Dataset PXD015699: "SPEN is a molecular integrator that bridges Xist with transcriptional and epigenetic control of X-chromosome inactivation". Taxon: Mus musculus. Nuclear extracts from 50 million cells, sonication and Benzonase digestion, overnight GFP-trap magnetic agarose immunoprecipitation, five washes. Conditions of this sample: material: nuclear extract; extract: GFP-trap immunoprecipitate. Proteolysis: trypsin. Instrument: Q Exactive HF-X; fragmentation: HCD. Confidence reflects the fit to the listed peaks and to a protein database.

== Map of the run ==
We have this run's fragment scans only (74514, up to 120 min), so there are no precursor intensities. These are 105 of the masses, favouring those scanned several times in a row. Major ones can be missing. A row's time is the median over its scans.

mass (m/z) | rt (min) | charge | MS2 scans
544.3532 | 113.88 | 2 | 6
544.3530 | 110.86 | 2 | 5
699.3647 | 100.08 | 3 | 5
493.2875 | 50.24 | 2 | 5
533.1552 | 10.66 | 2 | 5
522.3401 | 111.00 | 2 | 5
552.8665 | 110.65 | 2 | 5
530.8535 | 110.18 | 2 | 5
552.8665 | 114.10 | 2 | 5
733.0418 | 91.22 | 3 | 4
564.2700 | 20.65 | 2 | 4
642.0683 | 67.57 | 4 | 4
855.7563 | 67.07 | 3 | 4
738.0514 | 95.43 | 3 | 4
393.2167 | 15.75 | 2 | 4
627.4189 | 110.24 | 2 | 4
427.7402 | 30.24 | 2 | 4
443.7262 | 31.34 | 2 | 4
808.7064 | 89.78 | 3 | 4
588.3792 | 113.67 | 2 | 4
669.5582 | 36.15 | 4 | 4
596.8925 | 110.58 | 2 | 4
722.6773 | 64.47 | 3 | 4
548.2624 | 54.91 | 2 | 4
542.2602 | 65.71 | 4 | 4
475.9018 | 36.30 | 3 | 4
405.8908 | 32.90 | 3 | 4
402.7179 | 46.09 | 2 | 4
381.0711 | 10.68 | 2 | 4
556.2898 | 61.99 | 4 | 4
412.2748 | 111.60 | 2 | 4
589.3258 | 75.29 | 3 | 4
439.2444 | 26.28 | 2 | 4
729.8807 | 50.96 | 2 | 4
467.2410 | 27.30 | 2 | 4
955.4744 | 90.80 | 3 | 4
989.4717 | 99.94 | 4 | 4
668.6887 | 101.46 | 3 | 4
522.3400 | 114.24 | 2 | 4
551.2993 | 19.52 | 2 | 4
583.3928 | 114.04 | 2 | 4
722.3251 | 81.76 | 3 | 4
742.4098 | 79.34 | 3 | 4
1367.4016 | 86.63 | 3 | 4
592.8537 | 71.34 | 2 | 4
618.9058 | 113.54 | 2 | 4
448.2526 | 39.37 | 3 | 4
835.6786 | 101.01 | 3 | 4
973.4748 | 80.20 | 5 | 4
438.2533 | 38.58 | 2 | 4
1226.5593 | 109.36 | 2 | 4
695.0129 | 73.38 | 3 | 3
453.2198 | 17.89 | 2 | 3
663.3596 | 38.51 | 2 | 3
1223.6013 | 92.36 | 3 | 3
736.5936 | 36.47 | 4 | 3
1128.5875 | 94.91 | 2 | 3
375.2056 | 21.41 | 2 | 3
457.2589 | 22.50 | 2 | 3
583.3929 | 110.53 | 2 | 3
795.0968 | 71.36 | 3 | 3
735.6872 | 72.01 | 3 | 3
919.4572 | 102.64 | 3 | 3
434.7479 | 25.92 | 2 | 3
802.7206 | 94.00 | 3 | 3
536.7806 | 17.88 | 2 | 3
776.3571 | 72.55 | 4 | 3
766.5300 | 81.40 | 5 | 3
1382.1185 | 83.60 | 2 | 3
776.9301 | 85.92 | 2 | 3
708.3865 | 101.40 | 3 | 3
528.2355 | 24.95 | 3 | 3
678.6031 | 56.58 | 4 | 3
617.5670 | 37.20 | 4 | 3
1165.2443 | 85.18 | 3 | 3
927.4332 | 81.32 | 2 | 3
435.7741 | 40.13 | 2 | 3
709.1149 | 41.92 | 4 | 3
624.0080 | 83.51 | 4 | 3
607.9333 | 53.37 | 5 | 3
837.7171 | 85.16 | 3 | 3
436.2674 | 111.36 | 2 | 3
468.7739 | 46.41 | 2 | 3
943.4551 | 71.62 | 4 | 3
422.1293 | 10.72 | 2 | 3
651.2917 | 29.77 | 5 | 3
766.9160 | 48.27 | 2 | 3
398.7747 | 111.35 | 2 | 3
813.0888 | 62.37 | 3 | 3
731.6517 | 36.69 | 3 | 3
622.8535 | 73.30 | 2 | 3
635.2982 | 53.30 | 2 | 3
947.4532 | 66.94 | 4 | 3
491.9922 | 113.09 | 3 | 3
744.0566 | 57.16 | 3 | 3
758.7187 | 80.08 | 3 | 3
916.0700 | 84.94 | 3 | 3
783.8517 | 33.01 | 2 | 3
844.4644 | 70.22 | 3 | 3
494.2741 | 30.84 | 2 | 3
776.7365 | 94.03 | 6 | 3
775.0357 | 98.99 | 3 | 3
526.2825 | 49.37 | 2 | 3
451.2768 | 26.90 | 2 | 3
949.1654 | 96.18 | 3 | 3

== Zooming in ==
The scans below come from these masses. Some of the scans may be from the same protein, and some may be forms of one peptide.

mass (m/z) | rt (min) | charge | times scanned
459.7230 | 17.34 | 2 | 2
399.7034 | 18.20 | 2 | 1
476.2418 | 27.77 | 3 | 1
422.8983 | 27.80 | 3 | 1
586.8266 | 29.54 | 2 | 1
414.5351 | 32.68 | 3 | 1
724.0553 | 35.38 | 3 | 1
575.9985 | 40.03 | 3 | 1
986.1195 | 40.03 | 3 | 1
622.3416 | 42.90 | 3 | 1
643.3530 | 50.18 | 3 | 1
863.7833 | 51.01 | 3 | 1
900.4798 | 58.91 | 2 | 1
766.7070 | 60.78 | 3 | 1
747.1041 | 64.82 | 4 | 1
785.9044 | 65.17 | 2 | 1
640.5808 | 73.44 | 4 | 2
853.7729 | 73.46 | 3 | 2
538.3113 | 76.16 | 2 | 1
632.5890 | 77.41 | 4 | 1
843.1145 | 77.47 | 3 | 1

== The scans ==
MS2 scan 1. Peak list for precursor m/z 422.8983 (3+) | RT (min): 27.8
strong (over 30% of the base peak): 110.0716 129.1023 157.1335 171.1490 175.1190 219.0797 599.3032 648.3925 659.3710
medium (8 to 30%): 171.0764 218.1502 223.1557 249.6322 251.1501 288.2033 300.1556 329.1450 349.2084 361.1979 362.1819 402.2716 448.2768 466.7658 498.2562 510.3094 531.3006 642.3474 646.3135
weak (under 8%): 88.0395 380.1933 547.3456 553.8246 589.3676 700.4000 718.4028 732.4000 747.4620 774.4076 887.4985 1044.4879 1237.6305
Leading candidate: HLELKDNELR
Confidence: secure, 99%
Other candidates: none
Identified fragments: immonium D 88.04; immonium H 110.07; y1 175.12; a2 223.16; b2 251.15; y2 288.20; b3-H2O 362.18; b3 380.19; y5 646.31; y6 774.41; y7 887.50
Looks chimeric with: VVTVVTTK (2+, m/z 423.77): y3 349.21; y4 448.28; y5 547.35; y6 648.39; y7 747.46

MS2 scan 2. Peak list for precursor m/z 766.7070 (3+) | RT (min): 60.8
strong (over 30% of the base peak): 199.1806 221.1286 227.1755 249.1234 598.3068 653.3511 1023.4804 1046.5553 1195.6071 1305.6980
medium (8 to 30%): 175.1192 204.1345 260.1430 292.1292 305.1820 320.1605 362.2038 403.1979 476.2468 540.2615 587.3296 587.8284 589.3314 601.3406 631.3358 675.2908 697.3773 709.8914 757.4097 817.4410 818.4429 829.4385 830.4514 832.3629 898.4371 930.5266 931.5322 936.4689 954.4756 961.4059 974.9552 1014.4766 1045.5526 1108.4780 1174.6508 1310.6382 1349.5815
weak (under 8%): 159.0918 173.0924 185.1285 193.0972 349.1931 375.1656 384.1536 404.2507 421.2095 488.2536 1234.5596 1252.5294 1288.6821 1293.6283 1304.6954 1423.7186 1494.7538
Leading candidate: TFATYGYALDPSLDNHQVSAK
Confidence: secure, 99%
Other candidates: none
Identified fragments: a2 221.13; b2 249.12; internal GYA 292.13; y3 305.18; b3 320.16; internal YGY 384.15; b4-H2O 403.20; y4 404.25; b4 421.21; y11²⁺ 598.31; y8 898.44; y11 1195.61; y12 1310.64; y13 1423.72; y14 1494.75
Looks chimeric with: ILMKDIDILNSAGK (2+, m/z 765.93): y2 204.13; b2 227.18; y4 362.20; y5 476.25; y6 589.33; b5 601.34; y8 817.44; y9 930.53; y10 1045.55; y12 1304.70

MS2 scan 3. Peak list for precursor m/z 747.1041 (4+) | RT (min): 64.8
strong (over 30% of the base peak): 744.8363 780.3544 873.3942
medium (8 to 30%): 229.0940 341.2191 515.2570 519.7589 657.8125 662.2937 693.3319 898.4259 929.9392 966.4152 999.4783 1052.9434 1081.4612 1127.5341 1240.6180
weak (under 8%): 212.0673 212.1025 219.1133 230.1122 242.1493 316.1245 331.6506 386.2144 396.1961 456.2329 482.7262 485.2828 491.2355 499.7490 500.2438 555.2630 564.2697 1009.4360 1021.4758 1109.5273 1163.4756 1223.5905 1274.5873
Leading candidate: NNSPKDLETQLWACAFEPAREEGHSR
Confidence: probable, 90%
Other candidates: none
Identified fragments: b2-NH3 212.07; internal TQ-H2O 212.10; internal AF 219.11; b2 229.09; internal TQ 230.11; internal QL 242.15; b3 316.12; y4 456.23; b9-H2O²⁺ 491.24; b9²⁺ 500.24; y9²⁺ 519.76; b10-H2O²⁺ 555.26; b10²⁺ 564.27; y11²⁺ 657.81; y12²⁺ 693.33; y13²⁺ 744.84; y14²⁺ 780.35; y15²⁺ 873.39; b8 898.43; y16²⁺ 929.94; b9 999.48; y9-NH3 1021.48; b10-H2O 1109.53; b10 1127.53; b11-NH3 1223.59; b11 1240.62

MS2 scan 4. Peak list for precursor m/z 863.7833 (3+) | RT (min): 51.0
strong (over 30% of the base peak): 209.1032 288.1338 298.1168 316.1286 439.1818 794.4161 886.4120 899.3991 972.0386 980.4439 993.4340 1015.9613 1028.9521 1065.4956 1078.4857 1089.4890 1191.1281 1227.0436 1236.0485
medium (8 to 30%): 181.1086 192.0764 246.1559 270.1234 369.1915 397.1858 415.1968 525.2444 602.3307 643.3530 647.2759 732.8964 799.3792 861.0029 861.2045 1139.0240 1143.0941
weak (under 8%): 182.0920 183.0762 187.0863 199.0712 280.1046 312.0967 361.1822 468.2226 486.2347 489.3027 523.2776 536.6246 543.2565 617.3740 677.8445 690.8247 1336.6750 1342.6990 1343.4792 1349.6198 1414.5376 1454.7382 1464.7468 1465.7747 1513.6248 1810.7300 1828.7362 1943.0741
Leading candidate: AHPPEDPRLSFPSIKPDTDQTLK
Confidence: uncertain, 60%
Other candidates: something else [uncertain, 40%]
Identified fragments: a2 181.11; b2 209.10; y4 489.30; y9²⁺ 523.28; b6 647.28; y21³⁺ 794.42; y17²⁺ 972.04; y21²⁺ 1191.13; y12 1342.70; y17 1943.07

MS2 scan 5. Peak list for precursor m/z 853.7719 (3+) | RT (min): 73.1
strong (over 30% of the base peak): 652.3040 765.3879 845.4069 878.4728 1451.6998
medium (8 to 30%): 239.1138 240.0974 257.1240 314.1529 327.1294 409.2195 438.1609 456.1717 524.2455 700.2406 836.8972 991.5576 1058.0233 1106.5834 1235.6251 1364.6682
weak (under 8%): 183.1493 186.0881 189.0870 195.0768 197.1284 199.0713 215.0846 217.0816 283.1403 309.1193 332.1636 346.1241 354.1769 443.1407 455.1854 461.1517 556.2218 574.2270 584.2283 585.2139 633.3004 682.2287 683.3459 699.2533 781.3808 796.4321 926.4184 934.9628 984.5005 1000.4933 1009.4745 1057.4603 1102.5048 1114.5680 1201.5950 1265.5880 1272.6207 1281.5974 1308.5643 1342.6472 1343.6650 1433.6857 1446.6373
Leading candidate: MTVLFVYNGPHMLEPNRWNLK
Confidence: probable, 90%
Other candidates: none
Identified fragments: b2-H2O 215.08; b3-H2O 314.15; b3 332.16; y15²⁺ 934.96; y16²⁺ 984.50; b17²⁺ 1000.49; y17²⁺ 1058.02; y18²⁺ 1114.57
Looks chimeric with: QQSEEDLLLQDFSR (2+, m/z 854.41): b2 257.12; y3 409.22; y4 524.25; y5 652.30; y6 765.39; y7 878.47; y8 991.56; y9 1106.58; y10 1235.63; y11 1364.67; y12 1451.70

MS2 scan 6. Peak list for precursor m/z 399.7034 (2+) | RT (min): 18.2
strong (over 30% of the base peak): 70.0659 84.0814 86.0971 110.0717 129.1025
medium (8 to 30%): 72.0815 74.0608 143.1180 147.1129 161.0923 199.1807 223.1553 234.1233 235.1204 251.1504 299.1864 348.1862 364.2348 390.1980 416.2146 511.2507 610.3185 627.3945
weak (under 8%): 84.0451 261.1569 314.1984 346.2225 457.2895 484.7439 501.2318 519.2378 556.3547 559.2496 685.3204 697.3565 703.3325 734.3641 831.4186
Leading candidate: TSVYSNK
Confidence: secure, 99%
Other candidates: none
Identified fragments: immonium V 72.08; a1 74.06; immonium K-NH3 84.08; y1-H2O 129.10; y1 147.11; a2 161.09; y2 261.16; y3 348.19; y4 511.25; y5 610.32; y6 697.36

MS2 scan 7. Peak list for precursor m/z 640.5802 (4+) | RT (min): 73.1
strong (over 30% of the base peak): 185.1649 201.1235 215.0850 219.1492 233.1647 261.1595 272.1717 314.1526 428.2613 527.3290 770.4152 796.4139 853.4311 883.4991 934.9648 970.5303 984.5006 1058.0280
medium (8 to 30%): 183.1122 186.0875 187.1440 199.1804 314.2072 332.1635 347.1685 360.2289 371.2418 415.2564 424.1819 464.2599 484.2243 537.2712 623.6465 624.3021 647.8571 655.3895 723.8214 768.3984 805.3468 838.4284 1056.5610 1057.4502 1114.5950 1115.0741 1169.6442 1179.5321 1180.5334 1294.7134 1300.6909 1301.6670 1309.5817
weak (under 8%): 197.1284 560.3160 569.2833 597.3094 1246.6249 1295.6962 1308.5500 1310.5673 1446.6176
The same neutral mass as scan 5, at another charge and at about the same time. The peaks in common include scan 5's b3, y15²⁺, y16²⁺ and y17²⁺.
Leading candidate: MTVLFVYNGPHMLEPNRWNLK
Confidence: secure, 99%
Other candidates: none
Identified fragments: b2-H2O 215.09; b3-H2O 314.15; b3 332.16; internal VLF 360.23; y7²⁺ 464.26; y4 560.32; y14³⁺ 569.28; y15³⁺ 623.65; y13²⁺ 796.41; y14²⁺ 853.43; y15²⁺ 934.96; y16²⁺ 984.50; y8 1056.56; y17²⁺ 1058.03; y9 1169.64; y10 1300.69
Looks chimeric with: TVITPDPNLSIDQVGVPR (3+, m/z 641.02): b2 201.12; y2 272.17; b3 314.21; y3 371.24; b4 415.26; y4 428.26; y5 527.33; y6 655.39; y7 770.42; b8 838.43; y8 883.50; y9 970.53; y12 1294.71

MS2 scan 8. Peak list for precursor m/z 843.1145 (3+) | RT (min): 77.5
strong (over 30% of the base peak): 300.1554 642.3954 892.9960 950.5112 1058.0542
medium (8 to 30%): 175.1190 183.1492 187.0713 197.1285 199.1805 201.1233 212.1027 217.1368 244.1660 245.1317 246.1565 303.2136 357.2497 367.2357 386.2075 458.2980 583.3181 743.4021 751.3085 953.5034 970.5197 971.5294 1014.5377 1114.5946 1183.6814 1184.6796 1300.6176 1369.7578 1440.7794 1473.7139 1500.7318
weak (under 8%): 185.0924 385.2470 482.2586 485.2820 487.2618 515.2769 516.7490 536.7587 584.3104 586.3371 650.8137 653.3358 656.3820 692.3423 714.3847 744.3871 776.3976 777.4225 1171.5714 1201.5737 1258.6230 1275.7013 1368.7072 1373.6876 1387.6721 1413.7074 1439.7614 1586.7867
Leading candidate: EGLISQDGSSLEALLRTDPLEKR
Confidence: probable, 90%
Other candidates: none
Identified fragments: y1 175.12; b2 187.07; internal IS 201.12; b3 300.16; y2 303.21; b5-H2O 482.26; y5 642.40; y20³⁺ 743.40; y16²⁺ 893.00; y17²⁺ 950.51; y18²⁺ 1014.54; y19²⁺ 1058.05; y20²⁺ 1114.59

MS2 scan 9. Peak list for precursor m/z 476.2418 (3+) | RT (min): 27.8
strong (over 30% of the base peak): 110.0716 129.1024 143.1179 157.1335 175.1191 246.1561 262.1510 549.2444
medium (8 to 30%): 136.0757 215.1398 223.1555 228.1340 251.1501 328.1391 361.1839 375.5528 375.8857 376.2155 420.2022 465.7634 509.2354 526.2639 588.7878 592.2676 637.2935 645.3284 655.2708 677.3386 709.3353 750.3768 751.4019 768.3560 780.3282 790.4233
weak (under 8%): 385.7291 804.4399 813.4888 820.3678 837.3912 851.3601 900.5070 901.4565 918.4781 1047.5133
Leading candidate: HLEEQLKEMNR
Confidence: secure, 99%
Other candidates: none
Identified fragments: immonium H 110.07; y1 175.12; a2 223.16; b2 251.15; y3 420.20; b4 509.24; y4 549.24; y9²⁺ 588.79; b5 637.29; y10²⁺ 645.33; y5 677.34; b6 750.38; y6 790.42; y7-NH3 901.46; y7 918.48

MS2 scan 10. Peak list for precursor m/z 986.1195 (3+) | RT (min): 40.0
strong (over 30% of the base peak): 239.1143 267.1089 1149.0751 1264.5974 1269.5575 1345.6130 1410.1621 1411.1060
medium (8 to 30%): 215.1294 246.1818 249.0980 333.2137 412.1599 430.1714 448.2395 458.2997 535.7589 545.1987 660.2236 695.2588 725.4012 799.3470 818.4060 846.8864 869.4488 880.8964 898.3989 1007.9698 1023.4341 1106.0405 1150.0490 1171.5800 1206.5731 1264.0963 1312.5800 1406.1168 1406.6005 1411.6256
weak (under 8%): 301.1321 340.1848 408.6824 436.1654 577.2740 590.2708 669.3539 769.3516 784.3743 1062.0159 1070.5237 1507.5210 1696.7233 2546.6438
Leading candidate: HEYDDSSEEQSAEIRGQLQSHGVQAR
Confidence: probable, 90%
Other candidates: none
Identified fragments: a2 239.11; b2-H2O 249.10; b2 267.11; b3-H2O 412.16; b3 430.17; b4 545.20; b5 660.22; y13²⁺ 725.40; y19²⁺ 1062.02; y21²⁺ 1149.08; y22²⁺ 1206.57; y23²⁺ 1264.10; y23²⁺ isotope 1264.60; y24²⁺ 1345.61; y25²⁺ 1410.16; b13 1507.52

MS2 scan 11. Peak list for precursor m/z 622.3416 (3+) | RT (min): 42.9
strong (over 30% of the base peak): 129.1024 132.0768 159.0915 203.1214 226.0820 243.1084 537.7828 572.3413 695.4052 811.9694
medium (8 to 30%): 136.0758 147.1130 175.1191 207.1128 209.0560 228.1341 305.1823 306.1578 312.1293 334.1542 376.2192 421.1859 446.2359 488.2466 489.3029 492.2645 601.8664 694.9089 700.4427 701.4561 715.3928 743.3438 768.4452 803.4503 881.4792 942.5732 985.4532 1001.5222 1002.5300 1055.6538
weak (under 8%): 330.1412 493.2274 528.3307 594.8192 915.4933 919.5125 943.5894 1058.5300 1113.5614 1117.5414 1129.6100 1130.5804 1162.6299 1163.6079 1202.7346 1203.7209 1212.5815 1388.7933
Leading candidate: NQSFWFINKKPVTQK
Confidence: secure, 99%
Other candidates: none
Identified fragments: y1-H2O 129.10; y1 147.11; immonium W 159.09; b2-NH3 226.08; internal IN 228.13; b2 243.11; internal FW-CO 306.16; b3-H2O 312.13; b3 330.14; internal FW 334.15; y3 376.22; internal SFW 421.19; y9²⁺ 528.33; y5 572.34; y10²⁺ 601.87; y11²⁺ 694.91; y11²⁺ isotope 695.41; y6 700.44; y12²⁺ 768.45; y13-NH3²⁺ 803.45; y13²⁺ 811.97; y8 942.57; y9 1055.65; y10 1202.73; y11 1388.79

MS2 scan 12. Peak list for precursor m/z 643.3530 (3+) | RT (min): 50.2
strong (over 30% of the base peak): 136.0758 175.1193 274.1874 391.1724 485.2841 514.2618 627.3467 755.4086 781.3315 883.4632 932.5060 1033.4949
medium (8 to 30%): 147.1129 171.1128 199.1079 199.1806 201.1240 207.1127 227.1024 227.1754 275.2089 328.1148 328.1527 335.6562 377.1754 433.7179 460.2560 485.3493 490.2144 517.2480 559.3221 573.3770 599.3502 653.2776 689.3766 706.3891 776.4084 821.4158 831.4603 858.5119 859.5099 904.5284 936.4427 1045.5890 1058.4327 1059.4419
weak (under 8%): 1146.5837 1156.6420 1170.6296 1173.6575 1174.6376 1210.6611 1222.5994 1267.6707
Leading candidate: REVEIQQLTEELQGKK
Confidence: secure, 99%
Other candidates: none
Identified fragments: y1 147.11; y2 275.21; b7-NH3²⁺ 433.72; b4 514.26; y5 573.38; a5 599.35; b5 627.35; b6 755.41; y7 831.46; b7 883.46; y8 932.51; y9 1045.59; y10 1173.66
Looks chimeric with: HSQHYQIPDDFVADVR (3+, m/z 642.97): y1 175.12; y2 274.19; b4 490.21; y5 559.32; b5 653.28; y6 706.39; y7 821.42; y8 936.44; y9 1033.49; y10 1146.58

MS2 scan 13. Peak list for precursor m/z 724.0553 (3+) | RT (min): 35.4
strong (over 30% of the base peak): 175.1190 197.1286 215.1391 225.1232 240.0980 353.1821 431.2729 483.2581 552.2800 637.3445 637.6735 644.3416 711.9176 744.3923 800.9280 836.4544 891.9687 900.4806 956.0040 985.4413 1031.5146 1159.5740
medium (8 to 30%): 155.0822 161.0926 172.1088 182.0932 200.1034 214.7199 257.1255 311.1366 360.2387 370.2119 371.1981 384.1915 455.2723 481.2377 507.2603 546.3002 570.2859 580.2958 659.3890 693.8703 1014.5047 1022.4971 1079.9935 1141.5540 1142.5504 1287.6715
Leading candidate: ELQQALTVKQNEELDRQK
Confidence: secure, 99%
Other candidates: none
Identified fragments: internal QA-CO 172.11; internal QA 200.10; a2 215.14; b2-H2O 225.12; internal QQ 257.13; b3-H2O 353.18; internal LQQ 370.21; b3 371.20; y3 431.27; b4-H2O 481.24; y8-H2O²⁺ 507.26; y4 546.30; b5-H2O 552.28; b5 570.29; y9²⁺ 580.30; y10²⁺ 644.34; y5 659.39; y11²⁺ 693.87; y12²⁺ 744.39; y13²⁺ 800.93; y14²⁺ 836.45; y15-NH3²⁺ 891.97; y15²⁺ 900.48; y16-NH3²⁺ 956.00; y8-NH3 1014.50; y8 1031.51; y9-H2O 1141.55; y9-NH3 1142.55; y9 1159.57; y10 1287.67

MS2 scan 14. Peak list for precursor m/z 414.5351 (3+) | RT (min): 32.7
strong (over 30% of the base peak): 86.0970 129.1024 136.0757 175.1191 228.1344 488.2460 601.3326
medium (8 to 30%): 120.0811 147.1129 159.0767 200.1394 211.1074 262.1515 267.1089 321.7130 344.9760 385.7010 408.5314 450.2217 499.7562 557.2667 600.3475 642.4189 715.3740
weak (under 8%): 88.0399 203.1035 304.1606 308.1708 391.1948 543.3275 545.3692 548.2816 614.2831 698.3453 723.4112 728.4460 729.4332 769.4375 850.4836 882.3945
Leading candidate: QDVERFYER
Confidence: secure, 99%
Other candidates: none
Identified fragments: immonium D 88.04; immonium F 120.08; immonium Y 136.08; y1 175.12; y2 304.16; y5²⁺ 385.70; p-H2O³⁺ 408.53; y6²⁺ 450.22; y7²⁺ 499.76; y8²⁺ 557.27
Looks chimeric with: INLPESR (2+, m/z 414.73): b2 228.13; y2 262.15; y3 391.19; y4 488.25; y5 601.33; y6 715.37

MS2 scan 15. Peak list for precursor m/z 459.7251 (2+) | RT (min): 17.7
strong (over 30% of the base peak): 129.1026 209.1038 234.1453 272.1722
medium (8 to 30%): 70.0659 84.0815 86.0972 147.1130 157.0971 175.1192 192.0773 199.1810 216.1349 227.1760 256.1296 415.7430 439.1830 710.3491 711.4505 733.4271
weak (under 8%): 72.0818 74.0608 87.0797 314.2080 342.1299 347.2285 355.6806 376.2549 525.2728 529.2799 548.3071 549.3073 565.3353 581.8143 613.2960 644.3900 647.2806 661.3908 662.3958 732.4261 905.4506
Leading candidate: AHPPEDPR
Confidence: probable, 95%
Other candidates: none
Identified fragments: immonium P 70.07; y1 175.12; b2 209.10; y2 272.17; internal PED 342.13; y6²⁺ 355.68; internal PPED 439.18; y5 613.30; b6 647.28; y6 710.35

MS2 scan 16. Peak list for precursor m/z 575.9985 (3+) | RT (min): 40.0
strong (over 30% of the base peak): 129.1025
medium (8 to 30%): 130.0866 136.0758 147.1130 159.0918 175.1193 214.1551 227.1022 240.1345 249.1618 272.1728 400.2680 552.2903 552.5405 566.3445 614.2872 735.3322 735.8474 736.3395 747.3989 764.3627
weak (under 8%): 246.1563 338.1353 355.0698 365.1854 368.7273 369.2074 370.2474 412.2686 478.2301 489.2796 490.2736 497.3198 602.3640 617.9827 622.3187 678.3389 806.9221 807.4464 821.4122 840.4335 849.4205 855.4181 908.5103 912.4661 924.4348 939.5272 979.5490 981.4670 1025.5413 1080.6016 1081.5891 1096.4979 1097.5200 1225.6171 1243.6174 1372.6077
Leading candidate: LKQIYTAEEKYVLK
Confidence: probable, 90%
Other candidates: none
Identified fragments: y1-H2O 129.10; y1-NH3 130.09; immonium Y 136.08; y1 147.11; b3 370.25; y8²⁺ 490.27; y7 908.51; y8 979.55; y9 1080.60

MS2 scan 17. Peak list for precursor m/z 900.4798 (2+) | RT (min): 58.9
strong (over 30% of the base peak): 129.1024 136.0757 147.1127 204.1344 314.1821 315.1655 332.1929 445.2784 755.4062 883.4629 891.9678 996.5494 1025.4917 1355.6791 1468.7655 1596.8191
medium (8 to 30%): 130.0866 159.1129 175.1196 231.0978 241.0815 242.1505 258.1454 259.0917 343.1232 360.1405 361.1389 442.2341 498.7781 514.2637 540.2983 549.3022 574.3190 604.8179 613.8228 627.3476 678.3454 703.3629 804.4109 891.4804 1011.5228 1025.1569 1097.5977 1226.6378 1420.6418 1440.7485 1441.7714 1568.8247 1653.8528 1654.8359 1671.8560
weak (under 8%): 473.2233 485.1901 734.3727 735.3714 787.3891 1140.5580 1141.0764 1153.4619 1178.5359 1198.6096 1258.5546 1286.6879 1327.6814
Against scan 12, this peptide measures about 128.09 Da lighter. Shared peaks include scan 12's b4, b5, b6, b7 and y1. Moved by the same mass: that scan's y5 to 445.28 (y4 here), y7 to 703.36 (y6 here), y8 to 804.41 (y7 here).
Leading candidate: REVEIQQLTEELQGK
Confidence: secure, 99%
Other candidates: none
Identified fragments: y1-H2O 129.10; y1-NH3 130.09; y1 147.11; y2 204.13; internal TE 231.10; internal EE-H2O 241.08; internal IQ 242.15; internal EE 259.09; y3-H2O 314.18; y3-NH3 315.17; y3 332.19; internal TEE 360.14; b7²⁺ 442.23; y4 445.28; internal LTEE 473.22; b8²⁺ 498.78; b4 514.26; b9-H2O²⁺ 540.30; b9²⁺ 549.30; y5 574.32; b10-H2O²⁺ 604.82; b10²⁺ 613.82; b5 627.35; b11²⁺ 678.35; y6 703.36; b6 755.41; y7-NH3 787.39; y7 804.41; b7 883.46; p-H2O²⁺ 891.48; p-NH3²⁺ 891.97; b8 996.55; b9 1097.60; b10 1226.64; y11 1286.69; a11 1327.68; b11 1355.68; b12 1468.77; a13 1568.82; b13 1596.82; b14 1653.85

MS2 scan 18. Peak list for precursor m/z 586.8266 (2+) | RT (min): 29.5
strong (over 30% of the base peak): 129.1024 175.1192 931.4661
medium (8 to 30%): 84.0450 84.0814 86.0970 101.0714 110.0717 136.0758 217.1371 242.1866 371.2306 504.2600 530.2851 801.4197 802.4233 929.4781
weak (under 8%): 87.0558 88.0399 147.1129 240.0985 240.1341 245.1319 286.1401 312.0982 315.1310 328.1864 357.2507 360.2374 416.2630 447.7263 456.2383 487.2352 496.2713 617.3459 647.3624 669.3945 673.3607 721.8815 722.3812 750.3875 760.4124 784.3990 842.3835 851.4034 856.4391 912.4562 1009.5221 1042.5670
Leading candidate: LKEGQIPMTR
Confidence: secure, 99%
Other candidates: none
Identified fragments: immonium E-H2O 84.05; immonium K-NH3 84.08; immonium L/I 86.10; immonium Q 101.07; y1 175.12; b2 242.19; internal EGQ 315.13; b3 371.23; y4-NH3 487.24; y4 504.26; y9²⁺ 530.29; y5 617.35; b6 669.39; y7 802.42; y8 931.47
Looks chimeric with: MLQQQEQLR (2+, m/z 587.30): b2 245.13; y3 416.26; y5 673.36; y6 801.42; y7 929.48; y8 1042.57

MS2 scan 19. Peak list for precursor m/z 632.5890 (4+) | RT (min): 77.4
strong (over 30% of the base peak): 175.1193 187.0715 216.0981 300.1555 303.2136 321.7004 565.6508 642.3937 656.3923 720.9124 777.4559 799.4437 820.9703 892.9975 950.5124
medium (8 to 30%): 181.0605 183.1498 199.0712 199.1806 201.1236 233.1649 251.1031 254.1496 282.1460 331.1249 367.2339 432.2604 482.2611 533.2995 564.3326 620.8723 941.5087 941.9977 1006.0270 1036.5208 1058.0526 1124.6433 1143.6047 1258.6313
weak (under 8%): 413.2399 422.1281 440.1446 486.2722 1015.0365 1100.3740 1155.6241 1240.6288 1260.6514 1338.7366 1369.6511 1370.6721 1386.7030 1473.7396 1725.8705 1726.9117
The same neutral mass as scan 8, at another charge and at about the same time. Shared peaks include that scan's b2, b3, y1, y2, y5, y16²⁺, y17²⁺ and y19²⁺.
Leading candidate: EGLISQDGSSLEALLRTDPLEKR
Confidence: secure, 99%
Other candidates: none
Identified fragments: y1 175.12; b2 187.07; internal IS 201.12; internal SQ 216.10; b3-H2O 282.15; b3 300.16; y2 303.21; y5²⁺ 321.70; internal SQD 331.12; b4 413.24; y3 432.26; b5-H2O 482.26; y9²⁺ 564.33; y10²⁺ 620.87; y5 642.39; y11²⁺ 656.39; y12²⁺ 720.91; y13²⁺ 777.46; y14²⁺ 820.97; y16²⁺ 893.00; y17-H2O²⁺ 941.51; y17-NH3²⁺ 942.00; y17²⁺ 950.51; y18-NH3²⁺ 1006.03; y19²⁺ 1058.05

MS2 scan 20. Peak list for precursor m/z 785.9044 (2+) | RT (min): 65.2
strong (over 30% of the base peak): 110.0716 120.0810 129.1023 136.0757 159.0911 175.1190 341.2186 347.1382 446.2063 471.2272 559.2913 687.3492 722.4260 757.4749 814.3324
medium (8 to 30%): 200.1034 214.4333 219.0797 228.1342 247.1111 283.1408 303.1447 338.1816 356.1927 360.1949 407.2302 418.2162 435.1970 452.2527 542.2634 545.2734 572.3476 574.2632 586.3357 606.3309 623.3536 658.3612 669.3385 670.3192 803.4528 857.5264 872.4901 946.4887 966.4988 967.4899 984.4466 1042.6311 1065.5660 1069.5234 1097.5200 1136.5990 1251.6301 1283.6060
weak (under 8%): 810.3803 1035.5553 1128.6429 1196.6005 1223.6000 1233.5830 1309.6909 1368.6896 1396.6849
Leading candidate: YRDTYDAVLWLR
Confidence: secure, 99%
Other candidates: none
Identified fragments: immonium Y 136.08; immonium W 159.09; y1 175.12; b2-NH3 303.14; b3 435.20; y6 757.47; b6 814.33; y7 872.49; b8 984.45; y8 1035.56; a9 1069.52; b9 1097.52; y9 1136.60; y10 1251.63; b10 1283.61; a11 1368.69; b11 1396.68

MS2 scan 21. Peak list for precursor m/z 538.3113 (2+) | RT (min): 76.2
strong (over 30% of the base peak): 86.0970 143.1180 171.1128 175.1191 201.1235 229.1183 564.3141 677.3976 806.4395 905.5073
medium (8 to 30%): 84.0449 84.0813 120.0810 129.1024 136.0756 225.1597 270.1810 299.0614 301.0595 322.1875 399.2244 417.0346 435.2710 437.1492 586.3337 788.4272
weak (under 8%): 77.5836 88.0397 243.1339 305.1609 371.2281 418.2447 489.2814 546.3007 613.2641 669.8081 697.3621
Leading candidate: GLVEIELFR
Confidence: secure, 99%
Other candidates: none
Identified fragments: immonium E-H2O 84.04; immonium L/I 86.10; immonium F 120.08; a2 143.12; b2 171.11; y1 175.12; internal VE-CO 201.12; internal VE 229.12; internal EI 243.13; b3 270.18; y2-NH3 305.16; y2 322.19; a4 371.23; b4 399.22; y3-NH3 418.24; y3 435.27; y4-H2O 546.30; y4 564.31; y5 677.40; y6-H2O 788.43; y6 806.44; y7 905.51

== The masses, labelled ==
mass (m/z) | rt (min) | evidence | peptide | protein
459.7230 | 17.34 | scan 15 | AHPPEDPR | Dpf2
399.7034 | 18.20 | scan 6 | TSVYSNK | Smc5
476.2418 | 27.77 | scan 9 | HLEEQLKEMNR | Smc5
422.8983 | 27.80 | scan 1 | HLELKDNELR | Smc5
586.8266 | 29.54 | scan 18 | LKEGQIPMTR | Smc5
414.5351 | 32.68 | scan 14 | QDVERFYER | Smc5
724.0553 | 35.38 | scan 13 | ELQQALTVKQNEELDRQK | Smc5
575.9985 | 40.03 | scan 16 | LKQIYTAEEKYVLK | Smc5
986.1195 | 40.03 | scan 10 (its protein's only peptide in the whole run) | HEYDDSSEEQSAEIRGQLQSHGVQAR | Rbm10 (rests on one peptide)
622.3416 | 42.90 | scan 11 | NQSFWFINKKPVTQK | Smc5
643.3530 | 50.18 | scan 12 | REVEIQQLTEELQGKK | Smc5
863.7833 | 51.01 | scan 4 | AHPPEDPRLSFPSIKPDTDQTLK (uncertain) | Dpf2, if the peptide is right
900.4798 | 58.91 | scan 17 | REVEIQQLTEELQGK | Smc5
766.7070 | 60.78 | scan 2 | TFATYGYALDPSLDNHQVSAK | Cdc40
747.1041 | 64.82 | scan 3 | NNSPKDLETQLWACAFEPAREEGHSR | LRWD1
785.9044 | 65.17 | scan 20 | YRDTYDAVLWLR | Smc5
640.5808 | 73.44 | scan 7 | MTVLFVYNGPHMLEPNRWNLK | Smc5
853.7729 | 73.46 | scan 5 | MTVLFVYNGPHMLEPNRWNLK | Smc5
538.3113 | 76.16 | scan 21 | GLVEIELFR | Smc5
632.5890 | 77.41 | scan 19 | EGLISQDGSSLEALLRTDPLEKR | Dpf2
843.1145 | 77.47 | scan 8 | EGLISQDGSSLEALLRTDPLEKR | Dpf2

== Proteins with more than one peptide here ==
- Scans 1, 5, 6, 7, 9, 11, 12, 13, 14, 16, 17, 18, 20 and 21: 13 peptides of Structural maintenance of chromosomes protein 5 (Smc5, Q8CG46). These scans cover residues 121-129, 145-159, 248-256, 299-308, 354-371, 460-471, 609-629, 654-664, 682-691, 896-911 and 1066-1086 of its 1101 residues.
- Scans 8, 15 and 19: 2 peptides of Zinc finger protein ubi-d4 (Dpf2, Q61103). These scans cover residues 85-92 and 109-131 of its 391 residues. Scan 4 may belong here too.